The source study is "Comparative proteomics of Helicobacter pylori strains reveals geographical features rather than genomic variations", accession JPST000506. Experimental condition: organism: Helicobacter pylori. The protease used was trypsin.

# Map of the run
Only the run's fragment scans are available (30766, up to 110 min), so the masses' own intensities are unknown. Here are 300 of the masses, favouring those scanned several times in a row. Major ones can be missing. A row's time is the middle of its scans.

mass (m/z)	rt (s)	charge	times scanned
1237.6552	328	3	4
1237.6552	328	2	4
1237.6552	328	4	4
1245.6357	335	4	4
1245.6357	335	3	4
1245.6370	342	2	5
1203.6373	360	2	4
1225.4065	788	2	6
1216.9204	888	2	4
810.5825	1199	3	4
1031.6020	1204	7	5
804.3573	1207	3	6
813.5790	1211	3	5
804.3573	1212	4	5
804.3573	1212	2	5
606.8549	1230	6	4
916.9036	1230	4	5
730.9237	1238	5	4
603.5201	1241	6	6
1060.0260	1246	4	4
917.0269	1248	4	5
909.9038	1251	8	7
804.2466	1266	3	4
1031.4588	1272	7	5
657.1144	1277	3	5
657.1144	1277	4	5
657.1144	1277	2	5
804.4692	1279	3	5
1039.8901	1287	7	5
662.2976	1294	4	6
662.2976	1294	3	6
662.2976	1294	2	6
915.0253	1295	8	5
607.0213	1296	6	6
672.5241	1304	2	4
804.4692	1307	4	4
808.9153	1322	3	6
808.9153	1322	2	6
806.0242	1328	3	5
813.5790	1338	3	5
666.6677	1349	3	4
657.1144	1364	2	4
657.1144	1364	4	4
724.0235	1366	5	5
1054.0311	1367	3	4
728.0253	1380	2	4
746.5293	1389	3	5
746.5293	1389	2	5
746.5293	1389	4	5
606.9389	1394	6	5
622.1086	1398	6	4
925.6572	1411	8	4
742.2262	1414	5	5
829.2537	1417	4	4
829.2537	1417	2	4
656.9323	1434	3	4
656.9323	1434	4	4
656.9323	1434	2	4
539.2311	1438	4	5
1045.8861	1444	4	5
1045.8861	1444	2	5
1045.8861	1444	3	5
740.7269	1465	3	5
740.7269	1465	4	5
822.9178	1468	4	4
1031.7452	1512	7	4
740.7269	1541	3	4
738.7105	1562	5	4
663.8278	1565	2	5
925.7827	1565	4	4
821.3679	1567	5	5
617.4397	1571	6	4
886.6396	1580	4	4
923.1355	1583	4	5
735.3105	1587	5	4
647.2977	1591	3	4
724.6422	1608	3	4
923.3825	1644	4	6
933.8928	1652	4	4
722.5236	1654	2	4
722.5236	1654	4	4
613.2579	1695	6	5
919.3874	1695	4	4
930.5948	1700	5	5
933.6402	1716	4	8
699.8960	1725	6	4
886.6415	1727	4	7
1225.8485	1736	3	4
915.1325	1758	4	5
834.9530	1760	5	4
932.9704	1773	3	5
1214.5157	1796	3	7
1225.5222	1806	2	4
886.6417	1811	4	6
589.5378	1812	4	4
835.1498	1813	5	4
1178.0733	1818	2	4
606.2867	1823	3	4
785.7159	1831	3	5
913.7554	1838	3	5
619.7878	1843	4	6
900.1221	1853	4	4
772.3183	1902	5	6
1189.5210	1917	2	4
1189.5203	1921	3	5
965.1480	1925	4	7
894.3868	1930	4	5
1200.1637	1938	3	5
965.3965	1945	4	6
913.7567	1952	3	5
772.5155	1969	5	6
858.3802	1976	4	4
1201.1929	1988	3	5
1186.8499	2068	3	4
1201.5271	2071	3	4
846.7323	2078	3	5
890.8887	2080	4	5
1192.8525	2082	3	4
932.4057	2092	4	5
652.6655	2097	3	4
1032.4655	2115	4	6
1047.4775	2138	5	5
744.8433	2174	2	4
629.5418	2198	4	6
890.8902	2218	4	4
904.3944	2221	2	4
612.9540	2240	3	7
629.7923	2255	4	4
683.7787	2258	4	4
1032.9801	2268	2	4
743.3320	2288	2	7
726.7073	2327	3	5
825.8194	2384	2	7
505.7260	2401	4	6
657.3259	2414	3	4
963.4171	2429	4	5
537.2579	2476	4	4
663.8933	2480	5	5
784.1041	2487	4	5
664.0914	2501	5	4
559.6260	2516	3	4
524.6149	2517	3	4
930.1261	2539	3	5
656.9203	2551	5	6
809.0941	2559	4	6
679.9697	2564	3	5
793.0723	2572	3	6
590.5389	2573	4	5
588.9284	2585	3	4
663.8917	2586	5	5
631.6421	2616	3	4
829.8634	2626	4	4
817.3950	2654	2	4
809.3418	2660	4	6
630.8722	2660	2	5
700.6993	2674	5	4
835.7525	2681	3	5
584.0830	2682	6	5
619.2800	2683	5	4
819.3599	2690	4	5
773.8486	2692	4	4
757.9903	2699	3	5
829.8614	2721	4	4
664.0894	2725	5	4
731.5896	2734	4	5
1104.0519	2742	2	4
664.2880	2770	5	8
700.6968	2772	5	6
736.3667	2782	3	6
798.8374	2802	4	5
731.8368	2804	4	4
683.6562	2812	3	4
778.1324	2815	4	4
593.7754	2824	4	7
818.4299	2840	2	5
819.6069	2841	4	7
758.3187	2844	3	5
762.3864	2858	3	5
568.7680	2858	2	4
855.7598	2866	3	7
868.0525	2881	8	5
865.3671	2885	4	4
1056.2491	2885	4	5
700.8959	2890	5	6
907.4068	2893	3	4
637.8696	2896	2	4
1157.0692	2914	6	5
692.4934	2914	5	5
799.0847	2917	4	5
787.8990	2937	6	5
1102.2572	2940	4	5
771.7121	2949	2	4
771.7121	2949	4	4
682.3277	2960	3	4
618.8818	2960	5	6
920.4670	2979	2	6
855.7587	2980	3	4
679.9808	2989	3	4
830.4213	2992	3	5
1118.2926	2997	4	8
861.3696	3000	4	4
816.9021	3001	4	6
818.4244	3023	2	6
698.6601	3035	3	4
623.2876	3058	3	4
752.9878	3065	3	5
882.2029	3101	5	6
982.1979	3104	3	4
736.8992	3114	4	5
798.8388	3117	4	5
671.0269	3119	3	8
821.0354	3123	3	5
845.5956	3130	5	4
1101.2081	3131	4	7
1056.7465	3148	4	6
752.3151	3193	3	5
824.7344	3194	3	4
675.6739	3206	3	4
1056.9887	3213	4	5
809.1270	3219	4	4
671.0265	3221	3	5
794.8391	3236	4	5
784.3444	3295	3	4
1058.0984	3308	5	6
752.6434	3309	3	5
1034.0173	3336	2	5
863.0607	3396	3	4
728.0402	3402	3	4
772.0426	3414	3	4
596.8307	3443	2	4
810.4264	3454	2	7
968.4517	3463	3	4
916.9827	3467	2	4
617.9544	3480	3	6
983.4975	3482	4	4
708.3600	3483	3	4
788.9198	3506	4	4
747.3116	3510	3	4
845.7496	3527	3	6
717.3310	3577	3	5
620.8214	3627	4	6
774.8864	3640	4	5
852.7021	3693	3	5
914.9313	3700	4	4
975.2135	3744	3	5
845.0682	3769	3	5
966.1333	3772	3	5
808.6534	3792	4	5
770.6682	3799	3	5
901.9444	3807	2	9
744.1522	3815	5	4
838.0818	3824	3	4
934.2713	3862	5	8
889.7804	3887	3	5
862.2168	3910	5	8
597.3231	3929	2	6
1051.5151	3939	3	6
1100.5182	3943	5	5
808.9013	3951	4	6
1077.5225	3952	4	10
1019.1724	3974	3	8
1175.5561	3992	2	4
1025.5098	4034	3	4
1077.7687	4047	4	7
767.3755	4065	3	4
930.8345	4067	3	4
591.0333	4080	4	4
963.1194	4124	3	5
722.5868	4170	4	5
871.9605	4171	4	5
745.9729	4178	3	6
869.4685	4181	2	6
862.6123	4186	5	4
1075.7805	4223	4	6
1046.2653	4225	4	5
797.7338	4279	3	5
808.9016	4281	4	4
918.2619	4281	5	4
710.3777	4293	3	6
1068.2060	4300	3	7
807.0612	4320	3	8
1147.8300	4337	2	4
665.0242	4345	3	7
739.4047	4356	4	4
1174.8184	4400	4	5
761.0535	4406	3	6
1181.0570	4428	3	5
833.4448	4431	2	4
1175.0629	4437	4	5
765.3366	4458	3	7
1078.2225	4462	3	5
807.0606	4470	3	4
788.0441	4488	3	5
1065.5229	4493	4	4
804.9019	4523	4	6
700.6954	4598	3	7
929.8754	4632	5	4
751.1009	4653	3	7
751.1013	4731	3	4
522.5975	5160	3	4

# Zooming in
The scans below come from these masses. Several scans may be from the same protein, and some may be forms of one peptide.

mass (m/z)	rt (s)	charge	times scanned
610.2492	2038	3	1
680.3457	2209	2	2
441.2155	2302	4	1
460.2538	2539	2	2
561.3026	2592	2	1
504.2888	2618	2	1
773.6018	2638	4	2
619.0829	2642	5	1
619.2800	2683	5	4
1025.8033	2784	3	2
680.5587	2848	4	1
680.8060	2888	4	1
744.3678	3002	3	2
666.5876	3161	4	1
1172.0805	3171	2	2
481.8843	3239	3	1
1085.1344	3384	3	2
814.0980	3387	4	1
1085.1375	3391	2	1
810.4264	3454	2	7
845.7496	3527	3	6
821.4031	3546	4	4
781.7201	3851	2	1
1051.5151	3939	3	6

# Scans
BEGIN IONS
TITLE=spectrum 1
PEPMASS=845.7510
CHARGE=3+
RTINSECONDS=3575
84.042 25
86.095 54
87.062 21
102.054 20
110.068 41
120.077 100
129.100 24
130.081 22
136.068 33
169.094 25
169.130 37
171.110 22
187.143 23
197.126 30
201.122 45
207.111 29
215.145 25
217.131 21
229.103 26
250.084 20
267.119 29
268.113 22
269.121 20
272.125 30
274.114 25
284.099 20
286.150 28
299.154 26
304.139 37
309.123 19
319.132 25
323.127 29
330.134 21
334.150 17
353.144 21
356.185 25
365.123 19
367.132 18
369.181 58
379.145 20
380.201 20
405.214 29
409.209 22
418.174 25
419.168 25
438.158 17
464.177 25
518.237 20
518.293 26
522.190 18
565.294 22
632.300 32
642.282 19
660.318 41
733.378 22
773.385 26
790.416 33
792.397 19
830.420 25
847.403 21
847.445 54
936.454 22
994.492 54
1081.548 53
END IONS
Matched peaks: 405.214 -> y3 +TER; 518.293 -> y4 +L; 733.378 -> y6 +NT; 790.416 -> y7 +G; 847.445 -> y8 +G; 994.492 -> y9 +F; 1081.548 -> y10 +S; 171.110 -> b2 +GI; 830.420 -> b9; 286.150 -> y2-H2O; 773.385 -> y7-NH3; 272.125 -> internal-VGD; 369.181 -> internal-PVGD; 86.095 -> immonium L/I; 102.054 -> immonium E
Candidate peptides:
1) GIPVGDSGFIYNSFSFGGNTLTER: strong, 90%

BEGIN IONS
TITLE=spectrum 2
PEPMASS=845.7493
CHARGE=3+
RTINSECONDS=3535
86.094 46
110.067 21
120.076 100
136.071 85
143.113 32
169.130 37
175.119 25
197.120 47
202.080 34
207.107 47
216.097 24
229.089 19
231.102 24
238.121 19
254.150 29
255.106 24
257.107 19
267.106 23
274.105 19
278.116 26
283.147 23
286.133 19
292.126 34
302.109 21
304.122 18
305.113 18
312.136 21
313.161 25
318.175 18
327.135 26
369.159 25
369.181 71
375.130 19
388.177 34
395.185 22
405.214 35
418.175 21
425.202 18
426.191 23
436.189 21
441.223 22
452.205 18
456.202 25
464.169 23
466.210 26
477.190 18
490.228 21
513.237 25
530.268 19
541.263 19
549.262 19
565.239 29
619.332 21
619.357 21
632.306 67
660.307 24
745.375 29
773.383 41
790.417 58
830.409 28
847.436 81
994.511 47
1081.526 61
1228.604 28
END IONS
Same precursor as scan 1. Shared peaks include scan 1's b9, y3, y7, y8, y9 and y10.
Matched peaks: 175.119 -> y1 +R; 405.214 -> y3 +TE; 619.332 -> y5 +TL; 790.417 -> y7 +GN; 847.436 -> y8 +G; 994.511 -> y9 +F; 1081.526 -> y10 +S; 541.263 -> y10^2; 1228.604 -> y11 +F; 830.409 -> b9; 388.177 -> y3-NH3; 773.383 -> y7-NH3; 143.113 -> a2; 254.150 -> internal-PVG; 292.126 -> internal-SGF; 369.181 -> internal-PVGD; 436.189 -> internal-NSFS; 513.237 -> internal-PVGDSG; 86.094 -> immonium L/I
Candidate peptides:
1) GIPVGDSGFIYNSFSFGGNTLTER: strong, 90%

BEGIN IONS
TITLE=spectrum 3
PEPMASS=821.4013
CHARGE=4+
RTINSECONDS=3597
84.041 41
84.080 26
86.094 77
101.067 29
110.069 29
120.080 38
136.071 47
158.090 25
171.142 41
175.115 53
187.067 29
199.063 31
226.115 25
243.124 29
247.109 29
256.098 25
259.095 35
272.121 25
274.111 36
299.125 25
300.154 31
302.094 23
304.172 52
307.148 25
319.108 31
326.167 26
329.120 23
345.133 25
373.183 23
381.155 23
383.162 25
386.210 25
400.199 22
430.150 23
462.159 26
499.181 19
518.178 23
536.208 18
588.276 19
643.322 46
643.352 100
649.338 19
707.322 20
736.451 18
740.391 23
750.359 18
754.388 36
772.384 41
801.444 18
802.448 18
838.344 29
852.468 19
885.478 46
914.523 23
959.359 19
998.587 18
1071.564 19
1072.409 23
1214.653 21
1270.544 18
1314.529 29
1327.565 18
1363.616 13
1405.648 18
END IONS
Matched peaks: 175.115 -> y1 +R; 304.172 -> y2 +E; 643.352 -> y5 +PLE; 772.384 -> y6 +E; 885.478 -> y7 +I; 998.587 -> y8 +L; 1214.653 -> y10 +SE; 1270.544 -> b12; 158.090 -> y1-NH3; 754.388 -> y6-H2O; 256.098 -> internal-GSE-H2O; 274.111 -> internal-GSE; 300.154 -> internal-EGI; 319.108 -> internal-C[+57.0215]GT; 373.183 -> internal-VGSE; 86.094 -> immonium L/I; 110.069 -> immonium H
Candidate peptides:
1) VVSDDC[+57.0215]GTHEGIEITDIAVGSELIEPLEER: strong, 90%

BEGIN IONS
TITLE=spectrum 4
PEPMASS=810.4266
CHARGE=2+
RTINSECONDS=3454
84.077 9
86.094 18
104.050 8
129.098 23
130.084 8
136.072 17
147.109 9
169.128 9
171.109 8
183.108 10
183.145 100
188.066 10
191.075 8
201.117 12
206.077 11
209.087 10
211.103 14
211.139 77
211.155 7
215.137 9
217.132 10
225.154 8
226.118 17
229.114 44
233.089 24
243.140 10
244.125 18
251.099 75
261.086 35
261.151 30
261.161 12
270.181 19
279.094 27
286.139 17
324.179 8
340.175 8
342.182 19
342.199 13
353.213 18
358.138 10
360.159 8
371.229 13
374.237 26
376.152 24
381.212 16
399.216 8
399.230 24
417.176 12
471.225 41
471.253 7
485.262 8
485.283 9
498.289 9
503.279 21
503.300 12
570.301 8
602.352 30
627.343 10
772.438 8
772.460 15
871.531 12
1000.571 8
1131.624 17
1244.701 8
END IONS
Matched peaks: 147.109 -> y1 +K; 261.151 -> y2 +N; 374.237 -> y3 +L; 503.279 -> y4 +E; 602.352 -> y5 +V; 772.460 -> y7 +GI; 871.531 -> y8 +V; 1000.571 -> y9 +E; 1131.624 -> y10 +M; 1244.701 -> y11 +L; 279.094 -> b2 +DY; 376.152 -> b3 +P; 130.084 -> y1-NH3; 244.125 -> y2-NH3; 485.262 -> y4-H2O; 261.086 -> b2-H2O; 358.138 -> b3-H2O; 471.225 -> b4-H2O; 251.099 -> a2; 270.181 -> internal-VGI; 286.139 -> internal-EVG; 342.182 -> internal-PLM; 342.199 -> internal-IVE; 360.159 -> internal-MEV; 399.230 -> internal-EVGI; 417.176 -> internal-MEVG; 570.301 -> internal-PLMEV; 86.094 -> immonium L/I; 104.050 -> immonium M
Candidate peptides:
1) DYPLMEVGIVELNK: very strong, 99%

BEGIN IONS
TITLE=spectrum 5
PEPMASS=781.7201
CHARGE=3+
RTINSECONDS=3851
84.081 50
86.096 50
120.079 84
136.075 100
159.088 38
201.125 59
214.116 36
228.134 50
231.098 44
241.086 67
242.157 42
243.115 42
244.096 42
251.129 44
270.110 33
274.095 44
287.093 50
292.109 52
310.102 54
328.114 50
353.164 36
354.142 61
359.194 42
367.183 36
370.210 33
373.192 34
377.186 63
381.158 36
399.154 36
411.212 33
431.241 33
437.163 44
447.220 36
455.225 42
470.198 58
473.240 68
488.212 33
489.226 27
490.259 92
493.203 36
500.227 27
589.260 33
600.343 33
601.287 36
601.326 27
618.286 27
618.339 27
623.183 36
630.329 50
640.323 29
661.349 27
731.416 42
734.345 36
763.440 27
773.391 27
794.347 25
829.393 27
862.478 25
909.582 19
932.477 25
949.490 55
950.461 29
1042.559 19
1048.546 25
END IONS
Matched peaks: 490.259 -> y4; 618.339 -> y5 +Q; 731.416 -> y6 +I; 862.478 -> y7 +M; 949.490 -> y8 +S; 1048.546 -> y9 +V; 488.212 -> b5; 734.345 -> b7 +FV; 359.194 -> y3-NH3; 473.240 -> y4-NH3; 601.287 -> y5-NH3; 932.477 -> y8-NH3; 661.349 -> y11-H2O^2; 241.086 -> b2-H2O; 328.114 -> b3-H2O; 399.154 -> b4-H2O; 470.198 -> b5-H2O; 231.098 -> a2; 370.210 -> internal-VGVN; 373.192 -> internal-MIQ; 377.186 -> internal-VNY; 431.241 -> internal-VSMI; 84.081 -> immonium K-NH3; 86.096 -> immonium L/I; 120.079 -> immonium F; 136.075 -> immonium Y
Candidate peptides:
1) EESAAFVGVNYQVSMIQNQTK: strong, 90%

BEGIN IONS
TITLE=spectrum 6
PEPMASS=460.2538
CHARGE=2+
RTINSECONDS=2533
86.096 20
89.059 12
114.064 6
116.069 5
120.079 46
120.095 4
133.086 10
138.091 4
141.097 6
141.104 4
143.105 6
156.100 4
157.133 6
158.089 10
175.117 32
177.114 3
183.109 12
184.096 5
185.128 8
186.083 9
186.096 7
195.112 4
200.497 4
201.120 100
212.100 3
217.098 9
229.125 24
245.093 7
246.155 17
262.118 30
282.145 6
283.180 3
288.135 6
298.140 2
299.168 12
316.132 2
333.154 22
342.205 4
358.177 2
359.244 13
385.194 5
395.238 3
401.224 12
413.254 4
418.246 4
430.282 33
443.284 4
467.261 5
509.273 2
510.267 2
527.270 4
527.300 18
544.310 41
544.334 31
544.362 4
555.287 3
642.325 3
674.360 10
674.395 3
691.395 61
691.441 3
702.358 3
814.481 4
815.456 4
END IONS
Matched peaks: 175.117 -> y1 +R; 246.155 -> y2 +A; 359.244 -> y3 +I; 430.282 -> y4 +A; 544.310 -> y5 +N; 691.395 -> y6 +F; 229.125 -> b2 +DL; 674.360 -> b6; 158.089 -> y1-NH3; 342.205 -> y3-NH3; 413.254 -> y4-NH3; 527.300 -> y5-NH3; 358.177 -> b3-H2O; 201.120 -> a2; 157.133 -> internal-AI-CO; 185.128 -> internal-AI; 262.118 -> internal-FN; 333.154 -> internal-FNA; 86.096 -> immonium L/I; 120.079 -> immonium F
Candidate peptides:
1) DLFNAIAR: very strong, 99%

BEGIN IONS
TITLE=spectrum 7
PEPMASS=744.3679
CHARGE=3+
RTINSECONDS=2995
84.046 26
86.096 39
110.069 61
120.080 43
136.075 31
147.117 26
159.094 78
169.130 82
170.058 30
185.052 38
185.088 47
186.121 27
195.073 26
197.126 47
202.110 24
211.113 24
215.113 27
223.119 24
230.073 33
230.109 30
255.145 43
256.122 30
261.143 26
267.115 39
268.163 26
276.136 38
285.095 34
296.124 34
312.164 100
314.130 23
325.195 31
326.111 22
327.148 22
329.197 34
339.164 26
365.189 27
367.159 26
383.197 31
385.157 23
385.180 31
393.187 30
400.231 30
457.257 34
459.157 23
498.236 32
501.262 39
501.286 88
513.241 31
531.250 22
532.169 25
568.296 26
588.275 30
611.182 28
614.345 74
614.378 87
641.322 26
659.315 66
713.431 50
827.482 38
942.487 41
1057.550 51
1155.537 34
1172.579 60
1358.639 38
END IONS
Matched peaks: 329.197 -> y3 +GPR; 400.231 -> y4 +A; 501.286 -> y5 +T; 614.378 -> y6 +I; 713.431 -> y7 +V; 827.482 -> y8 +N; 942.487 -> y9 +N[+0.9840]; 1057.550 -> y10 +D; 1172.579 -> y11 +D; 1358.639 -> y12 +W; 230.109 -> b2 +QT; 255.145 -> y2-NH3; 312.164 -> y3-NH3; 383.197 -> y4-NH3; 1155.537 -> y11-NH3; 314.130 -> b3-NH3; 385.180 -> b4-NH3; 531.250 -> b5-H2O; 588.275 -> b6-H2O; 659.315 -> b7-H2O; 276.136 -> internal-AFG; 325.195 -> internal-GAPV; 498.236 -> internal-PVWD; 532.169 -> internal-WDDN[+0.9840]; 84.046 -> immonium Q-NH3; 86.096 -> immonium L/I; 120.080 -> immonium F; 159.094 -> immonium W
Candidate peptides:
1) QTTAFGAPVWDDN[+0.9840]NVITAGPR: strong, 95%

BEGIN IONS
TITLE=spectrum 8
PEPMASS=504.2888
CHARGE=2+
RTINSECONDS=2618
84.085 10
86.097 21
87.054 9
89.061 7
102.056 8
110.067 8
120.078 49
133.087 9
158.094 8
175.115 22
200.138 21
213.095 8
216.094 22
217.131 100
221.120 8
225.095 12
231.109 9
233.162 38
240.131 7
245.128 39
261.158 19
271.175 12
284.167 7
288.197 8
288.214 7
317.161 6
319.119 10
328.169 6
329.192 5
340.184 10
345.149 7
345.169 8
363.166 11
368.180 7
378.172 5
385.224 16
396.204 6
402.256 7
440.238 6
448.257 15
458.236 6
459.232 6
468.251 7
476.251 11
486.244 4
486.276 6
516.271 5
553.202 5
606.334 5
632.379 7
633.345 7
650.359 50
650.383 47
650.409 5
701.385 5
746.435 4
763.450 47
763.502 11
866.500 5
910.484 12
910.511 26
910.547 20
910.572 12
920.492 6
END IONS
Matched peaks: 175.115 -> y1 +R; 288.197 -> y2 +I; 402.256 -> y3 +N; 650.359 -> y5 +FT; 763.450 -> y6 +I; 910.511 -> y7 +F; 245.128 -> b2 +PF; 606.334 -> b5 +IFT; 158.094 -> y1-NH3; 271.175 -> y2-NH3; 385.224 -> y3-NH3; 486.276 -> y4-NH3; 633.345 -> y5-NH3; 317.161 -> y5-NH3^2; 746.435 -> y6-NH3; 217.131 -> a2; 216.094 -> internal-TN; 233.162 -> internal-FI-CO; 261.158 -> internal-FI; 345.149 -> internal-FTN-H2O; 363.166 -> internal-FTN; 476.251 -> internal-IFTN; 86.097 -> immonium L/I; 87.054 -> immonium N
Candidate peptides:
1) PFIFTNIR: very strong, 99%

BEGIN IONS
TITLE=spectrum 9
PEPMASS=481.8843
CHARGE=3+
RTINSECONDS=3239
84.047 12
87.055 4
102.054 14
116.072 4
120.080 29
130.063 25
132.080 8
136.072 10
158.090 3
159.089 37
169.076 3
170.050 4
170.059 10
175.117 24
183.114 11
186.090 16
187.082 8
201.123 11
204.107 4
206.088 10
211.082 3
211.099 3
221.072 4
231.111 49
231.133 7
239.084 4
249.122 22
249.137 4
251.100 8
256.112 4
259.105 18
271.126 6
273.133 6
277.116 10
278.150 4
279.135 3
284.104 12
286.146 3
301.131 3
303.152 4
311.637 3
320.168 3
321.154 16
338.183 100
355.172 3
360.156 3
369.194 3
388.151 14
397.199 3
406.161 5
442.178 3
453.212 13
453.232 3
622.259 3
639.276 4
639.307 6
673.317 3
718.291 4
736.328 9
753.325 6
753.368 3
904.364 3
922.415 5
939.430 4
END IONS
Matched peaks: 175.117 -> y1 +R; 338.183 -> y2 +Y; 453.212 -> y3 +D; 639.276 -> y4 +W; 753.325 -> y5 +N; 939.430 -> y6 +W; 277.116 -> b2 +EF; 406.161 -> b3 +E; 158.090 -> y1-NH3; 320.168 -> y2-H2O; 321.154 -> y2-NH3; 622.259 -> y4-NH3; 311.637 -> y4-NH3^2; 736.328 -> y5-NH3; 922.415 -> y6-NH3; 259.105 -> b2-H2O; 388.151 -> b3-H2O; 673.317 -> b5-H2O; 102.054 -> a1; 249.122 -> a2; 273.133 -> internal-WN-CO; 301.131 -> internal-WN; 84.047 -> immonium E-H2O; 87.055 -> immonium N; 120.080 -> immonium F
Candidate peptides:
1) EFEVWNWDYR: very strong, 99%

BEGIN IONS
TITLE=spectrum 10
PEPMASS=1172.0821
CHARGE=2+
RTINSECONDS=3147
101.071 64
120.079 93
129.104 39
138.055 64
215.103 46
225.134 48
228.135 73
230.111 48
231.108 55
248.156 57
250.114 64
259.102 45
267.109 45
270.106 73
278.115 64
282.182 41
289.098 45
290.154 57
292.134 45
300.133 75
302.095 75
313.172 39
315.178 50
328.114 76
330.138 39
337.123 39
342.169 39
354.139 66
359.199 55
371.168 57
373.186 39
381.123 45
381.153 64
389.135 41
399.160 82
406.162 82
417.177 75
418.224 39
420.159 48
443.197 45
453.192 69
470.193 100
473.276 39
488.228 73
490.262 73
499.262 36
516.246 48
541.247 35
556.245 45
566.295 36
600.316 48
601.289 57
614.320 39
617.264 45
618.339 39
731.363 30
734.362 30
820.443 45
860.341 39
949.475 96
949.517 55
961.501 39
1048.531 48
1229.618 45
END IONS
The same neutral mass as scan 5, at another charge, but 12 min earlier. Recurring here: scan 5's b7, y4, y5, y8 and y9.
Matched peaks: 248.156 -> y2 +TK; 490.262 -> y4 +NQ; 618.339 -> y5 +Q; 949.475 -> y8 +SMI; 1048.531 -> y9 +V; 259.102 -> b2 +EE; 417.177 -> b4 +SA; 734.362 -> b7 +AFV; 129.104 -> y1-H2O; 359.199 -> y3-NH3; 600.316 -> y5-H2O; 601.289 -> y5-NH3; 328.114 -> b3-H2O; 399.160 -> b4-H2O; 470.193 -> b5-H2O; 617.264 -> b6-H2O; 231.108 -> a2; 290.154 -> internal-AAF; 371.168 -> internal-QNQ; 101.071 -> immonium Q; 120.079 -> immonium F
Candidate peptides:
1) EESAAFVGVNYQVSMIQNQTK: strong, 90%

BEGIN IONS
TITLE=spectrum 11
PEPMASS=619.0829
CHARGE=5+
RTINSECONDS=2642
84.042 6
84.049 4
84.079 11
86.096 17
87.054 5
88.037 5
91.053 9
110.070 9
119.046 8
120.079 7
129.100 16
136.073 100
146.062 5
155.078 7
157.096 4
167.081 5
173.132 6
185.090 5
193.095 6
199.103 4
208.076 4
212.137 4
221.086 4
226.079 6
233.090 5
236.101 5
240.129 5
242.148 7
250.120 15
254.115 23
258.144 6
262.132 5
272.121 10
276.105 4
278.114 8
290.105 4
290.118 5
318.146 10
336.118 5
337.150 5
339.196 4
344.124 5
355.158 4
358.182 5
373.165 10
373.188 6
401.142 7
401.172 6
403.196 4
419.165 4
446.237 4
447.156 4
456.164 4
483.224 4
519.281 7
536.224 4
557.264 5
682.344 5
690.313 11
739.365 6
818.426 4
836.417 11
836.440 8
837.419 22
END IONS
Matched peaks: 519.281 -> y4; 682.344 -> y5 +Y; 739.365 -> y6 +G; 836.417 -> y7 +P; 336.118 -> b3 +DGY; 129.100 -> y1-H2O; 88.037 -> a1; 254.115 -> internal-PSS-H2O; 258.144 -> internal-GSL; 272.121 -> internal-PSS; 318.146 -> internal-PGY; 446.237 -> internal-PGYK; 690.313 -> internal-PGYKED; 84.042 -> immonium E-H2O; 84.079 -> immonium K-NH3; 86.096 -> immonium L/I; 87.054 -> immonium N; 136.073 -> immonium Y
Candidate peptides:
1) DGYM[+15.9949]QNGYYGSLQNYTPSSLPGYKEDK: weak, 60%

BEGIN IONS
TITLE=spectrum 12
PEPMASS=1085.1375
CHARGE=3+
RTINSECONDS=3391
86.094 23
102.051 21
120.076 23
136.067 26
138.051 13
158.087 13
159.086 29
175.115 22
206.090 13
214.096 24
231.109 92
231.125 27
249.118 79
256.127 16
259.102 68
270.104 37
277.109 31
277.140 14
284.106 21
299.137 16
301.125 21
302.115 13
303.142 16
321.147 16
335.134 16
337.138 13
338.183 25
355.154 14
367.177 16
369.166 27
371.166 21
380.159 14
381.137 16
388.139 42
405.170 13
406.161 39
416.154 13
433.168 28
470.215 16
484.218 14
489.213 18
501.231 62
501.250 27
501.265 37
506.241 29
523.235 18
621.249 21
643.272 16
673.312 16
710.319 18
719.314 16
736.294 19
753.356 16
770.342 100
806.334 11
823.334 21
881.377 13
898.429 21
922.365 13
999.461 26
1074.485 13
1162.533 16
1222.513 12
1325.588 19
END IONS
Relative to scan 9, this peptide measures about 1809.76 Da heavier. The peaks in common include scan 9's b2, b3, y1 and y2.
Matched peaks: 175.115 -> y1 +R; 338.183 -> y2 +Y; 501.250 -> y3 +Y; 673.312 -> y5 +GD; 337.138 -> y5^2; 770.342 -> y6 +P; 898.429 -> y7 +Q; 999.461 -> y8 +T; 1162.533 -> y9 +Y; 1325.588 -> y10 +Y; 1074.485 -> y17^2; 277.109 -> b2 +EF; 406.161 -> b3 +E; 806.334 -> b12^2; 158.087 -> y1-NH3; 321.147 -> y2-NH3; 484.218 -> y3-NH3; 881.377 -> y7-NH3; 259.102 -> b2-H2O; 388.139 -> b3-H2O; 102.051 -> a1; 249.118 -> a2; 302.115 -> internal-WD; 416.154 -> internal-NWD; 433.168 -> internal-PGDY; 506.241 -> internal-DYRA
Candidate peptides:
1) EFEVWNWDYRADDSDYYTQPGDYYR: strong, 90%

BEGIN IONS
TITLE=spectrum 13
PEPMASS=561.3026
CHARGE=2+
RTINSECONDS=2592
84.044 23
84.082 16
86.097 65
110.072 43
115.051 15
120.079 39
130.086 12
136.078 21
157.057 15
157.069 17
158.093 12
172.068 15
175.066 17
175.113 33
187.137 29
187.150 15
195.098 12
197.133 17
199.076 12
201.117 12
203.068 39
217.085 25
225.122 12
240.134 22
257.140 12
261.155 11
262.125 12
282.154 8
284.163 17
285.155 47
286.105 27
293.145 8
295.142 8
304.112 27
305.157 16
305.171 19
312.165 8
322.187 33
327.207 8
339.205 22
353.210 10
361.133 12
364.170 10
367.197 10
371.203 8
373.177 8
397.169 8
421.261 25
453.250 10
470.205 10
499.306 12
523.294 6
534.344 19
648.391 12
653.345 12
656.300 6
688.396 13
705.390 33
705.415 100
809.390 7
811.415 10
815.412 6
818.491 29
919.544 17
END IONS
Matched peaks: 322.187 -> y2 +FR; 421.261 -> y3 +V; 534.344 -> y4 +L; 648.391 -> y5 +N; 705.415 -> y6 +G; 353.210 -> y6^2; 818.491 -> y7 +L; 919.544 -> y8 +T; 203.068 -> b2 +SD; 304.112 -> b3 +T; 158.093 -> y1-NH3; 305.157 -> y2-NH3; 688.396 -> y6-NH3; 286.105 -> b3-H2O; 199.076 -> internal-DT-H2O; 217.085 -> internal-DT; 285.155 -> internal-LGN; 327.207 -> internal-NLV; 86.097 -> immonium L/I; 120.079 -> immonium F
Candidate peptides:
1) SDTLGNLVFR: very strong, 99%

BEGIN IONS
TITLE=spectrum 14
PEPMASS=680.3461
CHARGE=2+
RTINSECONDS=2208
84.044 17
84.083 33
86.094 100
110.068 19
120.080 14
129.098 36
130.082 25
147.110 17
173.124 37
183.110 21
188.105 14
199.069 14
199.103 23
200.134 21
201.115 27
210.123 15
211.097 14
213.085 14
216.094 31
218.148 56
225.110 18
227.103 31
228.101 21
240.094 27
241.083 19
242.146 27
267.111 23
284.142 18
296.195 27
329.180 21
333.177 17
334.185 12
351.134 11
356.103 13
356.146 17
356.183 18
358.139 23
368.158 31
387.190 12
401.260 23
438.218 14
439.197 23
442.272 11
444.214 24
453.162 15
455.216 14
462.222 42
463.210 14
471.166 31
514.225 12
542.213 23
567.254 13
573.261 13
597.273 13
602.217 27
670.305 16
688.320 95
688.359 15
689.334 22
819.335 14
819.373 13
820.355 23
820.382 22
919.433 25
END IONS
Matched peaks: 147.110 -> y1 +K; 218.148 -> y2 +A; 333.177 -> y3 +D; 462.222 -> y4 +E; 688.320 -> y6 +PE; 819.373 -> y7 +M; 201.115 -> b2 +LS; 442.272 -> b4 +IQ; 130.082 -> y1-NH3; 444.214 -> y4-H2O; 573.261 -> y5-H2O; 670.305 -> y6-H2O; 183.110 -> b2-H2O; 296.195 -> b3-H2O; 173.124 -> a2; 329.180 -> internal-SIQ; 356.146 -> internal-PEE; 358.139 -> internal-MPE; 471.166 -> internal-PEED; 542.213 -> internal-PEEDA; 84.044 -> immonium E-H2O; 84.083 -> immonium K-NH3; 86.094 -> immonium L/I; 689.334 -> y6 M+1
Candidate peptides:
1) LSIQVMPEEDAK: very strong, 99%

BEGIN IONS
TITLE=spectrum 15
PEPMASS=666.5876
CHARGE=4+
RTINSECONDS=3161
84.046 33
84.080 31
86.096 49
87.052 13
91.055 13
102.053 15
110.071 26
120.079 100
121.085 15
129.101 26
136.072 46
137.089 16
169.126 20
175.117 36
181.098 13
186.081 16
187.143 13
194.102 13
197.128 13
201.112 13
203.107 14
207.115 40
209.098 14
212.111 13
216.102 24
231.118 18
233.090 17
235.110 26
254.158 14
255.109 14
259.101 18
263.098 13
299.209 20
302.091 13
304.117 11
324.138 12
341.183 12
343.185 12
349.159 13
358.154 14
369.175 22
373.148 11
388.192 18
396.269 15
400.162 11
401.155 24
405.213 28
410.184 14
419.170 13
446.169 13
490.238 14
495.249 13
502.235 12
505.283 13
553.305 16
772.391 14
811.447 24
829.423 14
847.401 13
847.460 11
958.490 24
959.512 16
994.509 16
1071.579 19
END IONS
Against scan 1, this peptide measures about 128.09 Da heavier. Recurring here: that scan's y3 and y9. Shifted by that mass: that scan's b2 to 299.209 (b3 here), b9 to 958.490 (b10 here).
Matched peaks: 175.117 -> y1 +R; 405.213 -> y3 +TE; 203.107 -> y3^2; 847.401 -> y8; 994.509 -> y9 +F; 299.209 -> b3 +KGI; 396.269 -> b4 +P; 811.447 -> b9; 958.490 -> b10 +F; 1071.579 -> b11 +I; 388.192 -> y3-NH3; 194.102 -> y3-H2O^2; 772.391 -> y7-H2O; 829.423 -> y8-H2O; 369.175 -> internal-PVGD; 84.046 -> immonium E-H2O; 84.080 -> immonium K-NH3; 86.096 -> immonium L/I; 102.053 -> immonium E; 120.079 -> immonium F; 121.085 -> immonium F M+1
Candidate peptides:
1) KGIPVGDSGFIYNSFSFGGNTLTER: strong, 90%

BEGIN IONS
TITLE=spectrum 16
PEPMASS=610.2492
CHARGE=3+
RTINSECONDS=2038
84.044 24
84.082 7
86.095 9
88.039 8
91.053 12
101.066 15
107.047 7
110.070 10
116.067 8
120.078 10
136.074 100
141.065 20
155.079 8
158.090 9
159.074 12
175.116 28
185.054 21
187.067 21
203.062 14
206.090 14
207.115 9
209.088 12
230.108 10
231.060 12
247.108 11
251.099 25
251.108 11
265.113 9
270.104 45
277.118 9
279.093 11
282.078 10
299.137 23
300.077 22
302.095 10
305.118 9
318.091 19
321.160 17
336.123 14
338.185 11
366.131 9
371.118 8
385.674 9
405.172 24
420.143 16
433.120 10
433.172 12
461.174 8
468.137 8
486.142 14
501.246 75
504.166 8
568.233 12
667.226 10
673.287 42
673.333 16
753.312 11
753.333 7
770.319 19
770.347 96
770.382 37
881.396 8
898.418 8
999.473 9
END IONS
Against scan 12, the neutral mass is about 1424.66 Da lighter. The peaks in common include that scan's y1, y2, y3, y6, y7 and y8.
Matched peaks: 175.116 -> y1 +R; 338.185 -> y2 +Y; 501.246 -> y3 +Y; 673.287 -> y5 +GD; 770.347 -> y6 +P; 385.674 -> y6^2; 898.418 -> y7 +Q; 999.473 -> y8 +T; 187.067 -> b2 +AD; 302.095 -> b3 +D; 504.166 -> b5 +SD; 667.226 -> b6 +Y; 158.090 -> y1-NH3; 321.160 -> y2-NH3; 753.312 -> y6-NH3; 881.396 -> y7-NH3; 371.118 -> b4-H2O; 486.142 -> b5-H2O; 159.074 -> a2; 155.079 -> internal-PG; 185.054 -> internal-DS-H2O; 203.062 -> internal-DS; 231.060 -> internal-DD; 247.108 -> internal-YT-H2O; 251.099 -> internal-DY-CO; 265.113 -> internal-YT; 270.104 -> internal-PGD; 279.093 -> internal-DY; 318.091 -> internal-DDS; 336.123 -> internal-GDY; 366.131 -> internal-SDY; 433.120 -> internal-DDSD; 433.172 -> internal-PGDY; 84.044 -> immonium Q-NH3; 88.039 -> immonium D; 136.074 -> immonium Y
Candidate peptides:
1) ADDSDYYTQPGDYYR: very strong, 99%

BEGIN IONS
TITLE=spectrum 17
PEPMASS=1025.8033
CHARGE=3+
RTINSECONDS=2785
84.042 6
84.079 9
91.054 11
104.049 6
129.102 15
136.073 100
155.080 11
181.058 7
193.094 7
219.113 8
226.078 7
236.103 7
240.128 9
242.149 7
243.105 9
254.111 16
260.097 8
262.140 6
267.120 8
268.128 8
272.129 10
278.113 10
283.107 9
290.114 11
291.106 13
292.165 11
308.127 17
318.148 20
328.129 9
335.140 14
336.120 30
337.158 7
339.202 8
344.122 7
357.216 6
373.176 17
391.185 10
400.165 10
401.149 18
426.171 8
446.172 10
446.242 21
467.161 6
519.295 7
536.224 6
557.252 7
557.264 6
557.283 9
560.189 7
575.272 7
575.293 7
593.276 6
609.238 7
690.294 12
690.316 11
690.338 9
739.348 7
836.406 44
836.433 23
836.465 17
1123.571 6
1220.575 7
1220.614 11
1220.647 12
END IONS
Matched peaks: 262.140 -> y2 +DK; 391.185 -> y3 +E; 739.348 -> y6 +GYK; 836.406 -> y7 +P; 1123.571 -> y10 +SSL; 1220.614 -> y11 +P; 336.120 -> b3 +DGY; 467.161 -> b4 +M; 129.102 -> y1-H2O; 373.176 -> y3-H2O; 308.127 -> a3; 254.111 -> internal-PSS-H2O; 272.129 -> internal-PSS; 318.148 -> internal-PGY; 335.140 -> internal-NGY; 446.242 -> internal-PGYK; 690.316 -> internal-PGYKED; 84.042 -> immonium E-H2O; 84.079 -> immonium K-NH3; 136.073 -> immonium Y
Candidate peptides:
1) DGYMQNGYYGSLQNYTPSSLPGYKEDK: strong, 90%

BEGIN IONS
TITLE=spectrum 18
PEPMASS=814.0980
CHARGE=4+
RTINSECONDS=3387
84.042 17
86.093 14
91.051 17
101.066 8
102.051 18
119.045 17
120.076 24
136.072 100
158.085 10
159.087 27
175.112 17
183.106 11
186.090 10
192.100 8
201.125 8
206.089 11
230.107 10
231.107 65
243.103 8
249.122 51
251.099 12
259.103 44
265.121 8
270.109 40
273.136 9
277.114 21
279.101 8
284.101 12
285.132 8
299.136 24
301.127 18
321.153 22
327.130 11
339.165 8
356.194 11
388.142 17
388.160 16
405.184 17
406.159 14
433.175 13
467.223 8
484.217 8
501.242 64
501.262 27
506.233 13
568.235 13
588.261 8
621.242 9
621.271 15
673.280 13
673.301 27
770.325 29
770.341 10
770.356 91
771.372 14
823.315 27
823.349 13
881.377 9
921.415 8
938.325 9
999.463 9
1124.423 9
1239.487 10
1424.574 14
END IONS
Same neutral mass as scan 12, at another charge and at about the same time. Shared peaks include that scan's b2, b3, y1, y3, y5, y6 and y8.
Matched peaks: 175.112 -> y1 +R; 501.242 -> y3 +YY; 673.301 -> y5 +GD; 770.341 -> y6 +P; 999.463 -> y8 +TQ; 1424.574 -> y22^2; 277.114 -> b2 +EF; 406.159 -> b3 +E; 321.153 -> y2-NH3; 484.217 -> y3-NH3; 881.377 -> y7-NH3; 259.103 -> b2-H2O; 388.142 -> b3-H2O; 102.051 -> a1; 249.122 -> a2; 270.109 -> internal-PGD; 433.175 -> internal-PGDY; 506.233 -> internal-DYRA; 621.271 -> internal-WDYR; 84.042 -> immonium E-H2O; 136.072 -> immonium Y
Candidate peptides:
1) EFEVWNWDYRADDSDYYTQPGDYYR: strong, 90%

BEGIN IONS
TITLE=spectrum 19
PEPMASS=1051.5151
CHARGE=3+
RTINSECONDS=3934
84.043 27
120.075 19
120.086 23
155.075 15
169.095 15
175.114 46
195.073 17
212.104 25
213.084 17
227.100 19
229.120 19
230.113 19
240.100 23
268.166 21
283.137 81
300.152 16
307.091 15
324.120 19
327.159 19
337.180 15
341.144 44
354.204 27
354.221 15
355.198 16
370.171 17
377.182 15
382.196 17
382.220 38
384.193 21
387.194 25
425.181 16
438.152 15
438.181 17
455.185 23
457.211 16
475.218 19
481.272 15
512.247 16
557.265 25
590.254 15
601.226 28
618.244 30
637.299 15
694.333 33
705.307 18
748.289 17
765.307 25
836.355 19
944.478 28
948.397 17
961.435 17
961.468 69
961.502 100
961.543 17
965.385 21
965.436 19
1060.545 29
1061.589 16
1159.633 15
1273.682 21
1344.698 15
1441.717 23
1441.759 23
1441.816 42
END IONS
Matched peaks: 175.114 -> y1 +R; 387.194 -> y3 +PD; 637.299 -> y5 +YS; 694.333 -> y6 +G; 961.468 -> y9 +PGI; 1060.545 -> y10 +V; 1159.633 -> y11 +V; 1273.682 -> y12 +N; 1344.698 -> y13 +A; 1441.759 -> y14 +P; 212.104 -> b2 +NP; 341.144 -> b3 +E; 455.185 -> b4 +N; 618.244 -> b5 +Y; 765.307 -> b6 +F; 836.355 -> b7 +A; 965.385 -> b8 +E; 370.171 -> y3-NH3; 457.211 -> y4-NH3; 944.478 -> y9-NH3; 195.073 -> b2-NH3; 324.120 -> b3-NH3; 438.152 -> b4-NH3; 601.226 -> b5-NH3; 748.289 -> b6-NH3; 948.397 -> b8-NH3; 590.254 -> a5; 169.095 -> internal-PA; 213.084 -> internal-PD; 227.100 -> internal-PE; 229.120 -> internal-EV; 268.166 -> internal-PGI; 283.137 -> internal-PAN; 300.152 -> internal-AEV; 384.193 -> internal-TPAN; 425.181 -> internal-NYF; 481.272 -> internal-PANVV; 84.043 -> immonium E-H2O
Candidate peptides:
1) NPENYFAEVEQAAFTPANVVPGIGYSPDR: very strong, 99%

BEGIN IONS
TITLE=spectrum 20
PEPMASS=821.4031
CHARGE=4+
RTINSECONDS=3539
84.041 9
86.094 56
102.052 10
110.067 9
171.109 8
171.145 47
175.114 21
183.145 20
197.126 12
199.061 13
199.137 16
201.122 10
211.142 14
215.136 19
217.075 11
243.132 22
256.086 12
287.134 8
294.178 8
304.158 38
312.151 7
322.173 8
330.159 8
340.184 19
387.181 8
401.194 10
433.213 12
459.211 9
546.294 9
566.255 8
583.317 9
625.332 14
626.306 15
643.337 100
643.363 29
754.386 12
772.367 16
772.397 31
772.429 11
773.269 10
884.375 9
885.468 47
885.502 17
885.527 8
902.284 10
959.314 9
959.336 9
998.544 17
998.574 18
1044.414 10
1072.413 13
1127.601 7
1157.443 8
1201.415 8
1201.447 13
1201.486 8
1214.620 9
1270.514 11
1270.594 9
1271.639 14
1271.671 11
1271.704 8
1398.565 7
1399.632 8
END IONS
The same precursor as scan 3. Shared peaks include that scan's y1, y5, y6 and y7.
Matched peaks: 175.114 -> y1 +R; 304.158 -> y2 +E; 433.213 -> y3 +E; 546.294 -> y4 +L; 643.337 -> y5 +P; 322.173 -> y5^2; 772.397 -> y6 +E; 885.468 -> y7 +I; 998.544 -> y8 +L; 1127.601 -> y9 +E; 1214.620 -> y10 +S; 1271.639 -> y11 +G; 199.137 -> b2 +VV; 401.194 -> b4 +SD; 1157.443 -> b11; 1270.514 -> b12 +I; 1399.632 -> b13 +E; 287.134 -> y2-NH3; 625.332 -> y5-H2O; 626.306 -> y5-NH3; 754.386 -> y6-H2O; 171.145 -> a2; 171.109 -> internal-GI; 183.145 -> internal-PL-CO; 197.126 -> internal-IT-H2O; 211.142 -> internal-PL; 215.136 -> internal-IT; 243.132 -> internal-IE; 312.151 -> internal-ITD-H2O; 330.159 -> internal-ITD; 340.184 -> internal-IEP; 387.181 -> internal-GSEL; 459.211 -> internal-EITD; 84.041 -> immonium E-H2O; 86.094 -> immonium L/I; 102.052 -> immonium E
Candidate peptides:
1) VVSDDC[+57.0215]GTHEGIEITDIAVGSELIEPLEER: very strong, 99%

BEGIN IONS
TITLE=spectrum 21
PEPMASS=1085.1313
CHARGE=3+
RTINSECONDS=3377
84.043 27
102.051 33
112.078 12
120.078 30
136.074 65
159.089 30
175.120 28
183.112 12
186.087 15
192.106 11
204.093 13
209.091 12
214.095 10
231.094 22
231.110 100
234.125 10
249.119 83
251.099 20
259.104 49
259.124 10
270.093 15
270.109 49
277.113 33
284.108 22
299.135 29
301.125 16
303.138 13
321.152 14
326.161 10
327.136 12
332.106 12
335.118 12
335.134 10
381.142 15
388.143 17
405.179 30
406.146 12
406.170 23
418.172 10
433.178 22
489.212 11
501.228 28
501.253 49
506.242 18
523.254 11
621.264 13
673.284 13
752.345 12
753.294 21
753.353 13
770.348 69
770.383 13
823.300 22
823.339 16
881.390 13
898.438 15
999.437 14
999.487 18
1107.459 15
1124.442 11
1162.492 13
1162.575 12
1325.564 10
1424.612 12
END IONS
Same neutral mass as scan 18, at another charge and at about the same time. Shared peaks include that scan's b2, b3, y3, y5 and y6.
Matched peaks: 175.120 -> y1 +R; 501.253 -> y3 +YY; 673.284 -> y5 +GD; 770.348 -> y6 +P; 898.438 -> y7 +Q; 999.437 -> y8 +T; 1162.492 -> y9 +Y; 1325.564 -> y10 +Y; 1424.612 -> y22^2; 277.113 -> b2 +EF; 406.170 -> b3 +E; 321.152 -> y2-NH3; 752.345 -> y6-H2O; 753.294 -> y6-NH3; 881.390 -> y7-NH3; 259.104 -> b2-H2O; 388.143 -> b3-H2O; 102.051 -> a1; 249.119 -> a2; 270.109 -> internal-PGD; 299.135 -> internal-YY-CO; 301.125 -> internal-WN; 327.136 -> internal-YY; 433.178 -> internal-PGDY; 506.242 -> internal-DYRA; 84.043 -> immonium E-H2O; 136.074 -> immonium Y; 159.089 -> immonium W
Candidate peptides:
1) EFEVWNWDYRADDSDYYTQPGDYYR: strong, 90%

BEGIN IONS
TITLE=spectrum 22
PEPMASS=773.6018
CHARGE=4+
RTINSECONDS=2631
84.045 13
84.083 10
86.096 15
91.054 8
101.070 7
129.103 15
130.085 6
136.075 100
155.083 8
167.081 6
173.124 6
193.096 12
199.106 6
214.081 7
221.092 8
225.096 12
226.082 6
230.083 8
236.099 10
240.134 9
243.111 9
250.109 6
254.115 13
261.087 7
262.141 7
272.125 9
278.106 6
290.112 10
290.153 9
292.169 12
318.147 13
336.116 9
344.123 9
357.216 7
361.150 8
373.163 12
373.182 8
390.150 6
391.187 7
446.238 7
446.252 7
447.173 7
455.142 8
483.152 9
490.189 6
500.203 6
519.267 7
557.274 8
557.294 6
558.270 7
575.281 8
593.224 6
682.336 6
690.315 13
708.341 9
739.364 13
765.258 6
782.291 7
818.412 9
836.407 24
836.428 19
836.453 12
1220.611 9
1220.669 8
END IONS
Relative to scan 17, the neutral mass is about 15.99 Da heavier. The peaks in common include scan 17's b3, y2, y3, y6, y7 and y11. Shifted by that mass: that scan's b4 to 483.152.
Matched peaks: 262.141 -> y2 +DK; 391.187 -> y3 +E; 519.267 -> y4 +K; 682.336 -> y5 +Y; 739.364 -> y6 +G; 836.407 -> y7 +P; 1220.611 -> y11; 336.116 -> b3 +DGY; 483.152 -> b4 +M[+15.9949]; 782.291 -> b7 +QNG; 129.103 -> y1-H2O; 130.085 -> y1-NH3; 373.163 -> y3-H2O; 818.412 -> y7-H2O; 765.258 -> b7-NH3; 254.115 -> internal-PSS-H2O; 272.125 -> internal-PSS; 318.147 -> internal-PGY; 446.238 -> internal-PGYK; 575.281 -> internal-PGYKE; 690.315 -> internal-PGYKED; 84.045 -> immonium E-H2O; 84.083 -> immonium K-NH3; 86.096 -> immonium L/I; 101.070 -> immonium Q; 136.075 -> immonium Y
Candidate peptides:
1) DGYM[+15.9949]QNGYYGSLQNYTPSSLPGYKEDK: strong, 90%

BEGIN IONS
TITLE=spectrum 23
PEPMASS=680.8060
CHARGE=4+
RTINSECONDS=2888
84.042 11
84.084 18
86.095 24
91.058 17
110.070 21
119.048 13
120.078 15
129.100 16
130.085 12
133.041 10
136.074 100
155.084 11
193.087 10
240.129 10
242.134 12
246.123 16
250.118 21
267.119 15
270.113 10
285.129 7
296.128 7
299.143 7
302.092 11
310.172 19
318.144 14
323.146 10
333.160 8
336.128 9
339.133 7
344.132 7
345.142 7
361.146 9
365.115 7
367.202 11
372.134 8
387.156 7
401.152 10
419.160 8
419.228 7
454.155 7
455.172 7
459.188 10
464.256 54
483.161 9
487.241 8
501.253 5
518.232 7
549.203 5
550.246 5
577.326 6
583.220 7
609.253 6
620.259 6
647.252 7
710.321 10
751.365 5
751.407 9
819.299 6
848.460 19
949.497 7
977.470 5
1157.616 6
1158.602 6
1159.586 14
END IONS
Matched peaks: 367.202 -> y3 +GYK; 464.256 -> y4 +P; 751.407 -> y7 +SSL; 848.460 -> y8 +P; 949.497 -> y9 +T; 336.128 -> b3 +DGY; 483.161 -> b4 +M[+15.9949]; 130.085 -> y1-NH3; 419.160 -> b4-CH4SO; 318.144 -> internal-PGY; 84.084 -> immonium K-NH3; 86.095 -> immonium L/I; 136.074 -> immonium Y
Candidate peptides:
1) DGYM[+15.9949]QN[+0.9840]GYYGSLQNYTPSSLPGYK: weak, 50%
2) DGYM[+15.9949]QNGYYGSLQNYTPSSLPGYK as its M+1 isotope: very weak, 20%
3) DGYM[+15.9949]QNGYYGSLQN[+0.9840]YTPSSLPGYK: very weak, 15%
4) DGYM[+15.9949]QNGYYGSLQ[+0.9840]NYTPSSLPGYK: very weak, 5%
Deamidation and a 13C precursor both add about 1 Da.

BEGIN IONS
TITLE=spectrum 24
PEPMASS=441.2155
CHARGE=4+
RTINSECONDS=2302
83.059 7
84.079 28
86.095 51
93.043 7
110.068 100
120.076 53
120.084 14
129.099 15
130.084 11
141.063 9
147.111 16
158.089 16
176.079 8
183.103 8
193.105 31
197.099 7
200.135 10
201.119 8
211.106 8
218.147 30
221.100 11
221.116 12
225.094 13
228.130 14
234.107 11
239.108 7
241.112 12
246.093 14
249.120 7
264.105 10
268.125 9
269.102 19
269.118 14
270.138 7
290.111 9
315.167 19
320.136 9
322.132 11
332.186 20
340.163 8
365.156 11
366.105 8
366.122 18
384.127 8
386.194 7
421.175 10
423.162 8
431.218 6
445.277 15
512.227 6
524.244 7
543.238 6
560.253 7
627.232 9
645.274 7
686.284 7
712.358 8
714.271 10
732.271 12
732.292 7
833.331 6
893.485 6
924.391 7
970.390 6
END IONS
Matched peaks: 147.111 -> y1 +K; 218.147 -> y2 +A; 332.186 -> y3 +N; 445.277 -> y4 +I; 893.485 -> y8; 269.102 -> b2 +HM; 384.127 -> b3 +D; 732.271 -> b7; 970.390 -> b9 +HT; 129.099 -> y1-H2O; 130.084 -> y1-NH3; 200.135 -> y2-H2O; 201.119 -> y2-NH3; 315.167 -> y3-NH3; 158.089 -> y3-NH3^2; 366.122 -> b3-H2O; 627.232 -> b6-H2O; 714.271 -> b7-H2O; 110.068 -> a1; 241.112 -> a2; 197.099 -> internal-SH-CO; 221.100 -> internal-HT-H2O; 225.094 -> internal-SH; 228.130 -> internal-IN; 239.108 -> internal-HT; 249.120 -> internal-TF; 84.079 -> immonium K-NH3; 86.095 -> immonium L/I; 120.084 -> immonium F
Candidate peptides:
1) HMDGFGSHTFSLINAK: very strong, 99%

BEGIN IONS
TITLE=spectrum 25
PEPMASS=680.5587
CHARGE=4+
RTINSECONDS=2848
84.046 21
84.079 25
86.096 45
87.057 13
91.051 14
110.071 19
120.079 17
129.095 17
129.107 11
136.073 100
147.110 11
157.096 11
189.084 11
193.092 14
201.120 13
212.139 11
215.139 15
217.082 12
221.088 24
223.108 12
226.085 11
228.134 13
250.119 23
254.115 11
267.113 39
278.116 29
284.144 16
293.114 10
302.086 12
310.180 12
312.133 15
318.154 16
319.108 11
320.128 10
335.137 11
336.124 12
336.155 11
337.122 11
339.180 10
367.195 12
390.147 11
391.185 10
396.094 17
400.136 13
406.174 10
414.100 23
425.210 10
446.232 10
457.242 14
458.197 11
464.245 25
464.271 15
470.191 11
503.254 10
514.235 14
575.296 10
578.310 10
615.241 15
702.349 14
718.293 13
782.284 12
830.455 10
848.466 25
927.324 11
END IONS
Relative to scan 22, the neutral mass is about 372.17 Da lighter. Recurring here: scan 22's b3 and b7. Moved by the same mass: that scan's y6 to 367.195 (y3 here), y7 to 464.245 (y4 here).
Matched peaks: 147.110 -> y1 +K; 310.180 -> y2 +Y; 367.195 -> y3 +G; 464.245 -> y4 +P; 848.466 -> y8; 336.124 -> b3 +DGY; 782.284 -> b7; 129.107 -> y1-H2O; 830.455 -> y8-H2O; 718.293 -> b7-CH4SO; 927.324 -> b8-H2O; 335.137 -> internal-NGY; 390.147 -> internal-M[+15.9949]QN; 406.174 -> internal-QNY; 84.046 -> immonium Q-NH3; 84.079 -> immonium K-NH3; 86.096 -> immonium L/I; 87.057 -> immonium N; 136.073 -> immonium Y
Candidate peptides:
1) DGYM[+15.9949]QNGYYGSLQNYTPSSLPGYK: strong, 90%

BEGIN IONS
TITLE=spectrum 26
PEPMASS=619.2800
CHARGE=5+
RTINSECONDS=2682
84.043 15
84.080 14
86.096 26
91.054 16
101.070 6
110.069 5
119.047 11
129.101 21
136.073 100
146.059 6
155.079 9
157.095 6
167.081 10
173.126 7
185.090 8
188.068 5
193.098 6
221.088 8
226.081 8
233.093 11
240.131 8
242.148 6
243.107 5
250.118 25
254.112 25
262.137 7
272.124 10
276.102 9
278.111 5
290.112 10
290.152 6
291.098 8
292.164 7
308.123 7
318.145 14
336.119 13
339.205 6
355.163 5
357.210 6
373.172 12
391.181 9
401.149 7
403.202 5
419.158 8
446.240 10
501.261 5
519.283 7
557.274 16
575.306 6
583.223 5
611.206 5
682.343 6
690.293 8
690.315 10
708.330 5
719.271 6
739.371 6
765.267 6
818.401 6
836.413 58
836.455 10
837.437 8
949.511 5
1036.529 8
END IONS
Matched peaks: 262.137 -> y2 +DK; 391.181 -> y3 +E; 519.283 -> y4 +K; 682.343 -> y5 +Y; 739.371 -> y6 +G; 836.413 -> y7 +P; 949.511 -> y8 +L; 1036.529 -> y9 +S; 336.119 -> b3 +DGY; 611.206 -> b5 +M[+15.9949]Q; 129.101 -> y1-H2O; 373.172 -> y3-H2O; 501.261 -> y4-H2O; 818.401 -> y7-H2O; 419.158 -> b4-CH4SO; 719.271 -> b7-CH4SO; 765.267 -> b7-H2O; 308.123 -> a3; 583.223 -> a5; 254.112 -> internal-PSS-H2O; 272.124 -> internal-PSS; 318.145 -> internal-PGY; 446.240 -> internal-PGYK; 690.315 -> internal-PGYKED; 84.043 -> immonium E-H2O; 84.080 -> immonium K-NH3; 86.096 -> immonium L/I; 101.070 -> immonium Q; 136.073 -> immonium Y
Candidate peptides:
1) DGYM[+15.9949]QN[+0.9840]GYYGSLQNYTPSSLPGYKEDK: weak, 40%
2) DGYM[+15.9949]QNGYYGSLQNYTPSSLPGYKEDK as its M+1 isotope: very weak, 25%
3) DGYM[+15.9949]QNGYYGSLQN[+0.9840]YTPSSLPGYKEDK: very weak, 10%

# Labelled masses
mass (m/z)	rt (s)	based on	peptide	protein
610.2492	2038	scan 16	ADDSDYYTQPGDYYR	katA
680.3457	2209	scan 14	LSIQVMPEEDAK	katA
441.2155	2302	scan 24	HMDGFGSHTFSLINAK	katA
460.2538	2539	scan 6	DLFNAIAR	katA
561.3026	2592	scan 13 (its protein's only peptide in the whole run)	SDTLGNLVFR	scoA (rests on one peptide)
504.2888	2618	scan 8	PFIFTNIR	ureG
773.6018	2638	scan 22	DGYM[+15.9949]QNGYYGSLQNYTPSSLPGYKEDK	katA
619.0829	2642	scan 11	DGYM[+15.9949]QNGYYGSLQNYTPSSLPGYKEDK (uncertain)	katA, if the peptide is right
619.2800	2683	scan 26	DGYM[+15.9949]QN[+0.9840]GYYGSLQNYTPSSLPGYKEDK (only a guess)	katA, if the peptide is right
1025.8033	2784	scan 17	DGYMQNGYYGSLQNYTPSSLPGYKEDK	katA
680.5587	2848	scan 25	DGYM[+15.9949]QNGYYGSLQNYTPSSLPGYK	katA
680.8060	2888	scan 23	DGYM[+15.9949]QN[+0.9840]GYYGSLQNYTPSSLPGYK (uncertain)	katA
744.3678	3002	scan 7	QTTAFGAPVWDDN[+0.9840]NVITAGPR	katA
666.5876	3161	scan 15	KGIPVGDSGFIYNSFSFGGNTLTER	a variant or close relative of Outer membrane protein (A0A7K1NZJ8)
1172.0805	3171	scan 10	EESAAFVGVNYQVSMIQNQTK	Outer membrane protein (A0A7K1NZJ8)
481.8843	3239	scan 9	EFEVWNWDYR	katA
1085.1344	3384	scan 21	EFEVWNWDYRADDSDYYTQPGDYYR	katA
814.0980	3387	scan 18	EFEVWNWDYRADDSDYYTQPGDYYR	katA
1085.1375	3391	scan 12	EFEVWNWDYRADDSDYYTQPGDYYR	katA
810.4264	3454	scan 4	DYPLMEVGIVELNK	katA
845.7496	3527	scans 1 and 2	GIPVGDSGFIYNSFSFGGNTLTER	a variant or close relative of Outer membrane protein (A0A7K1NZJ8)
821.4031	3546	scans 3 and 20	VVSDDC[+57.0215]GTHEGIEITDIAVGSELIEPLEER	rpoBC
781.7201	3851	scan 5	EESAAFVGVNYQVSMIQNQTK	Outer membrane protein (A0A7K1NZJ8)
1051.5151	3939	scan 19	NPENYFAEVEQAAFTPANVVPGIGYSPDR	a variant or close relative of katA

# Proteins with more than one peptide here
- Scans 1, 2, 5, 10 and 15: 3 peptides of Outer membrane protein (F7218_03110, A0A7K1NZJ8) or of its close relatives.
- Scans 4, 6, 7, 9, 12, 14, 16, 17, 18, 19, 21, 22, 23, 24 and 25: 11 peptides of Catalase (katA, P77872) or of its close relatives. Scans 11 and 26 may belong here too.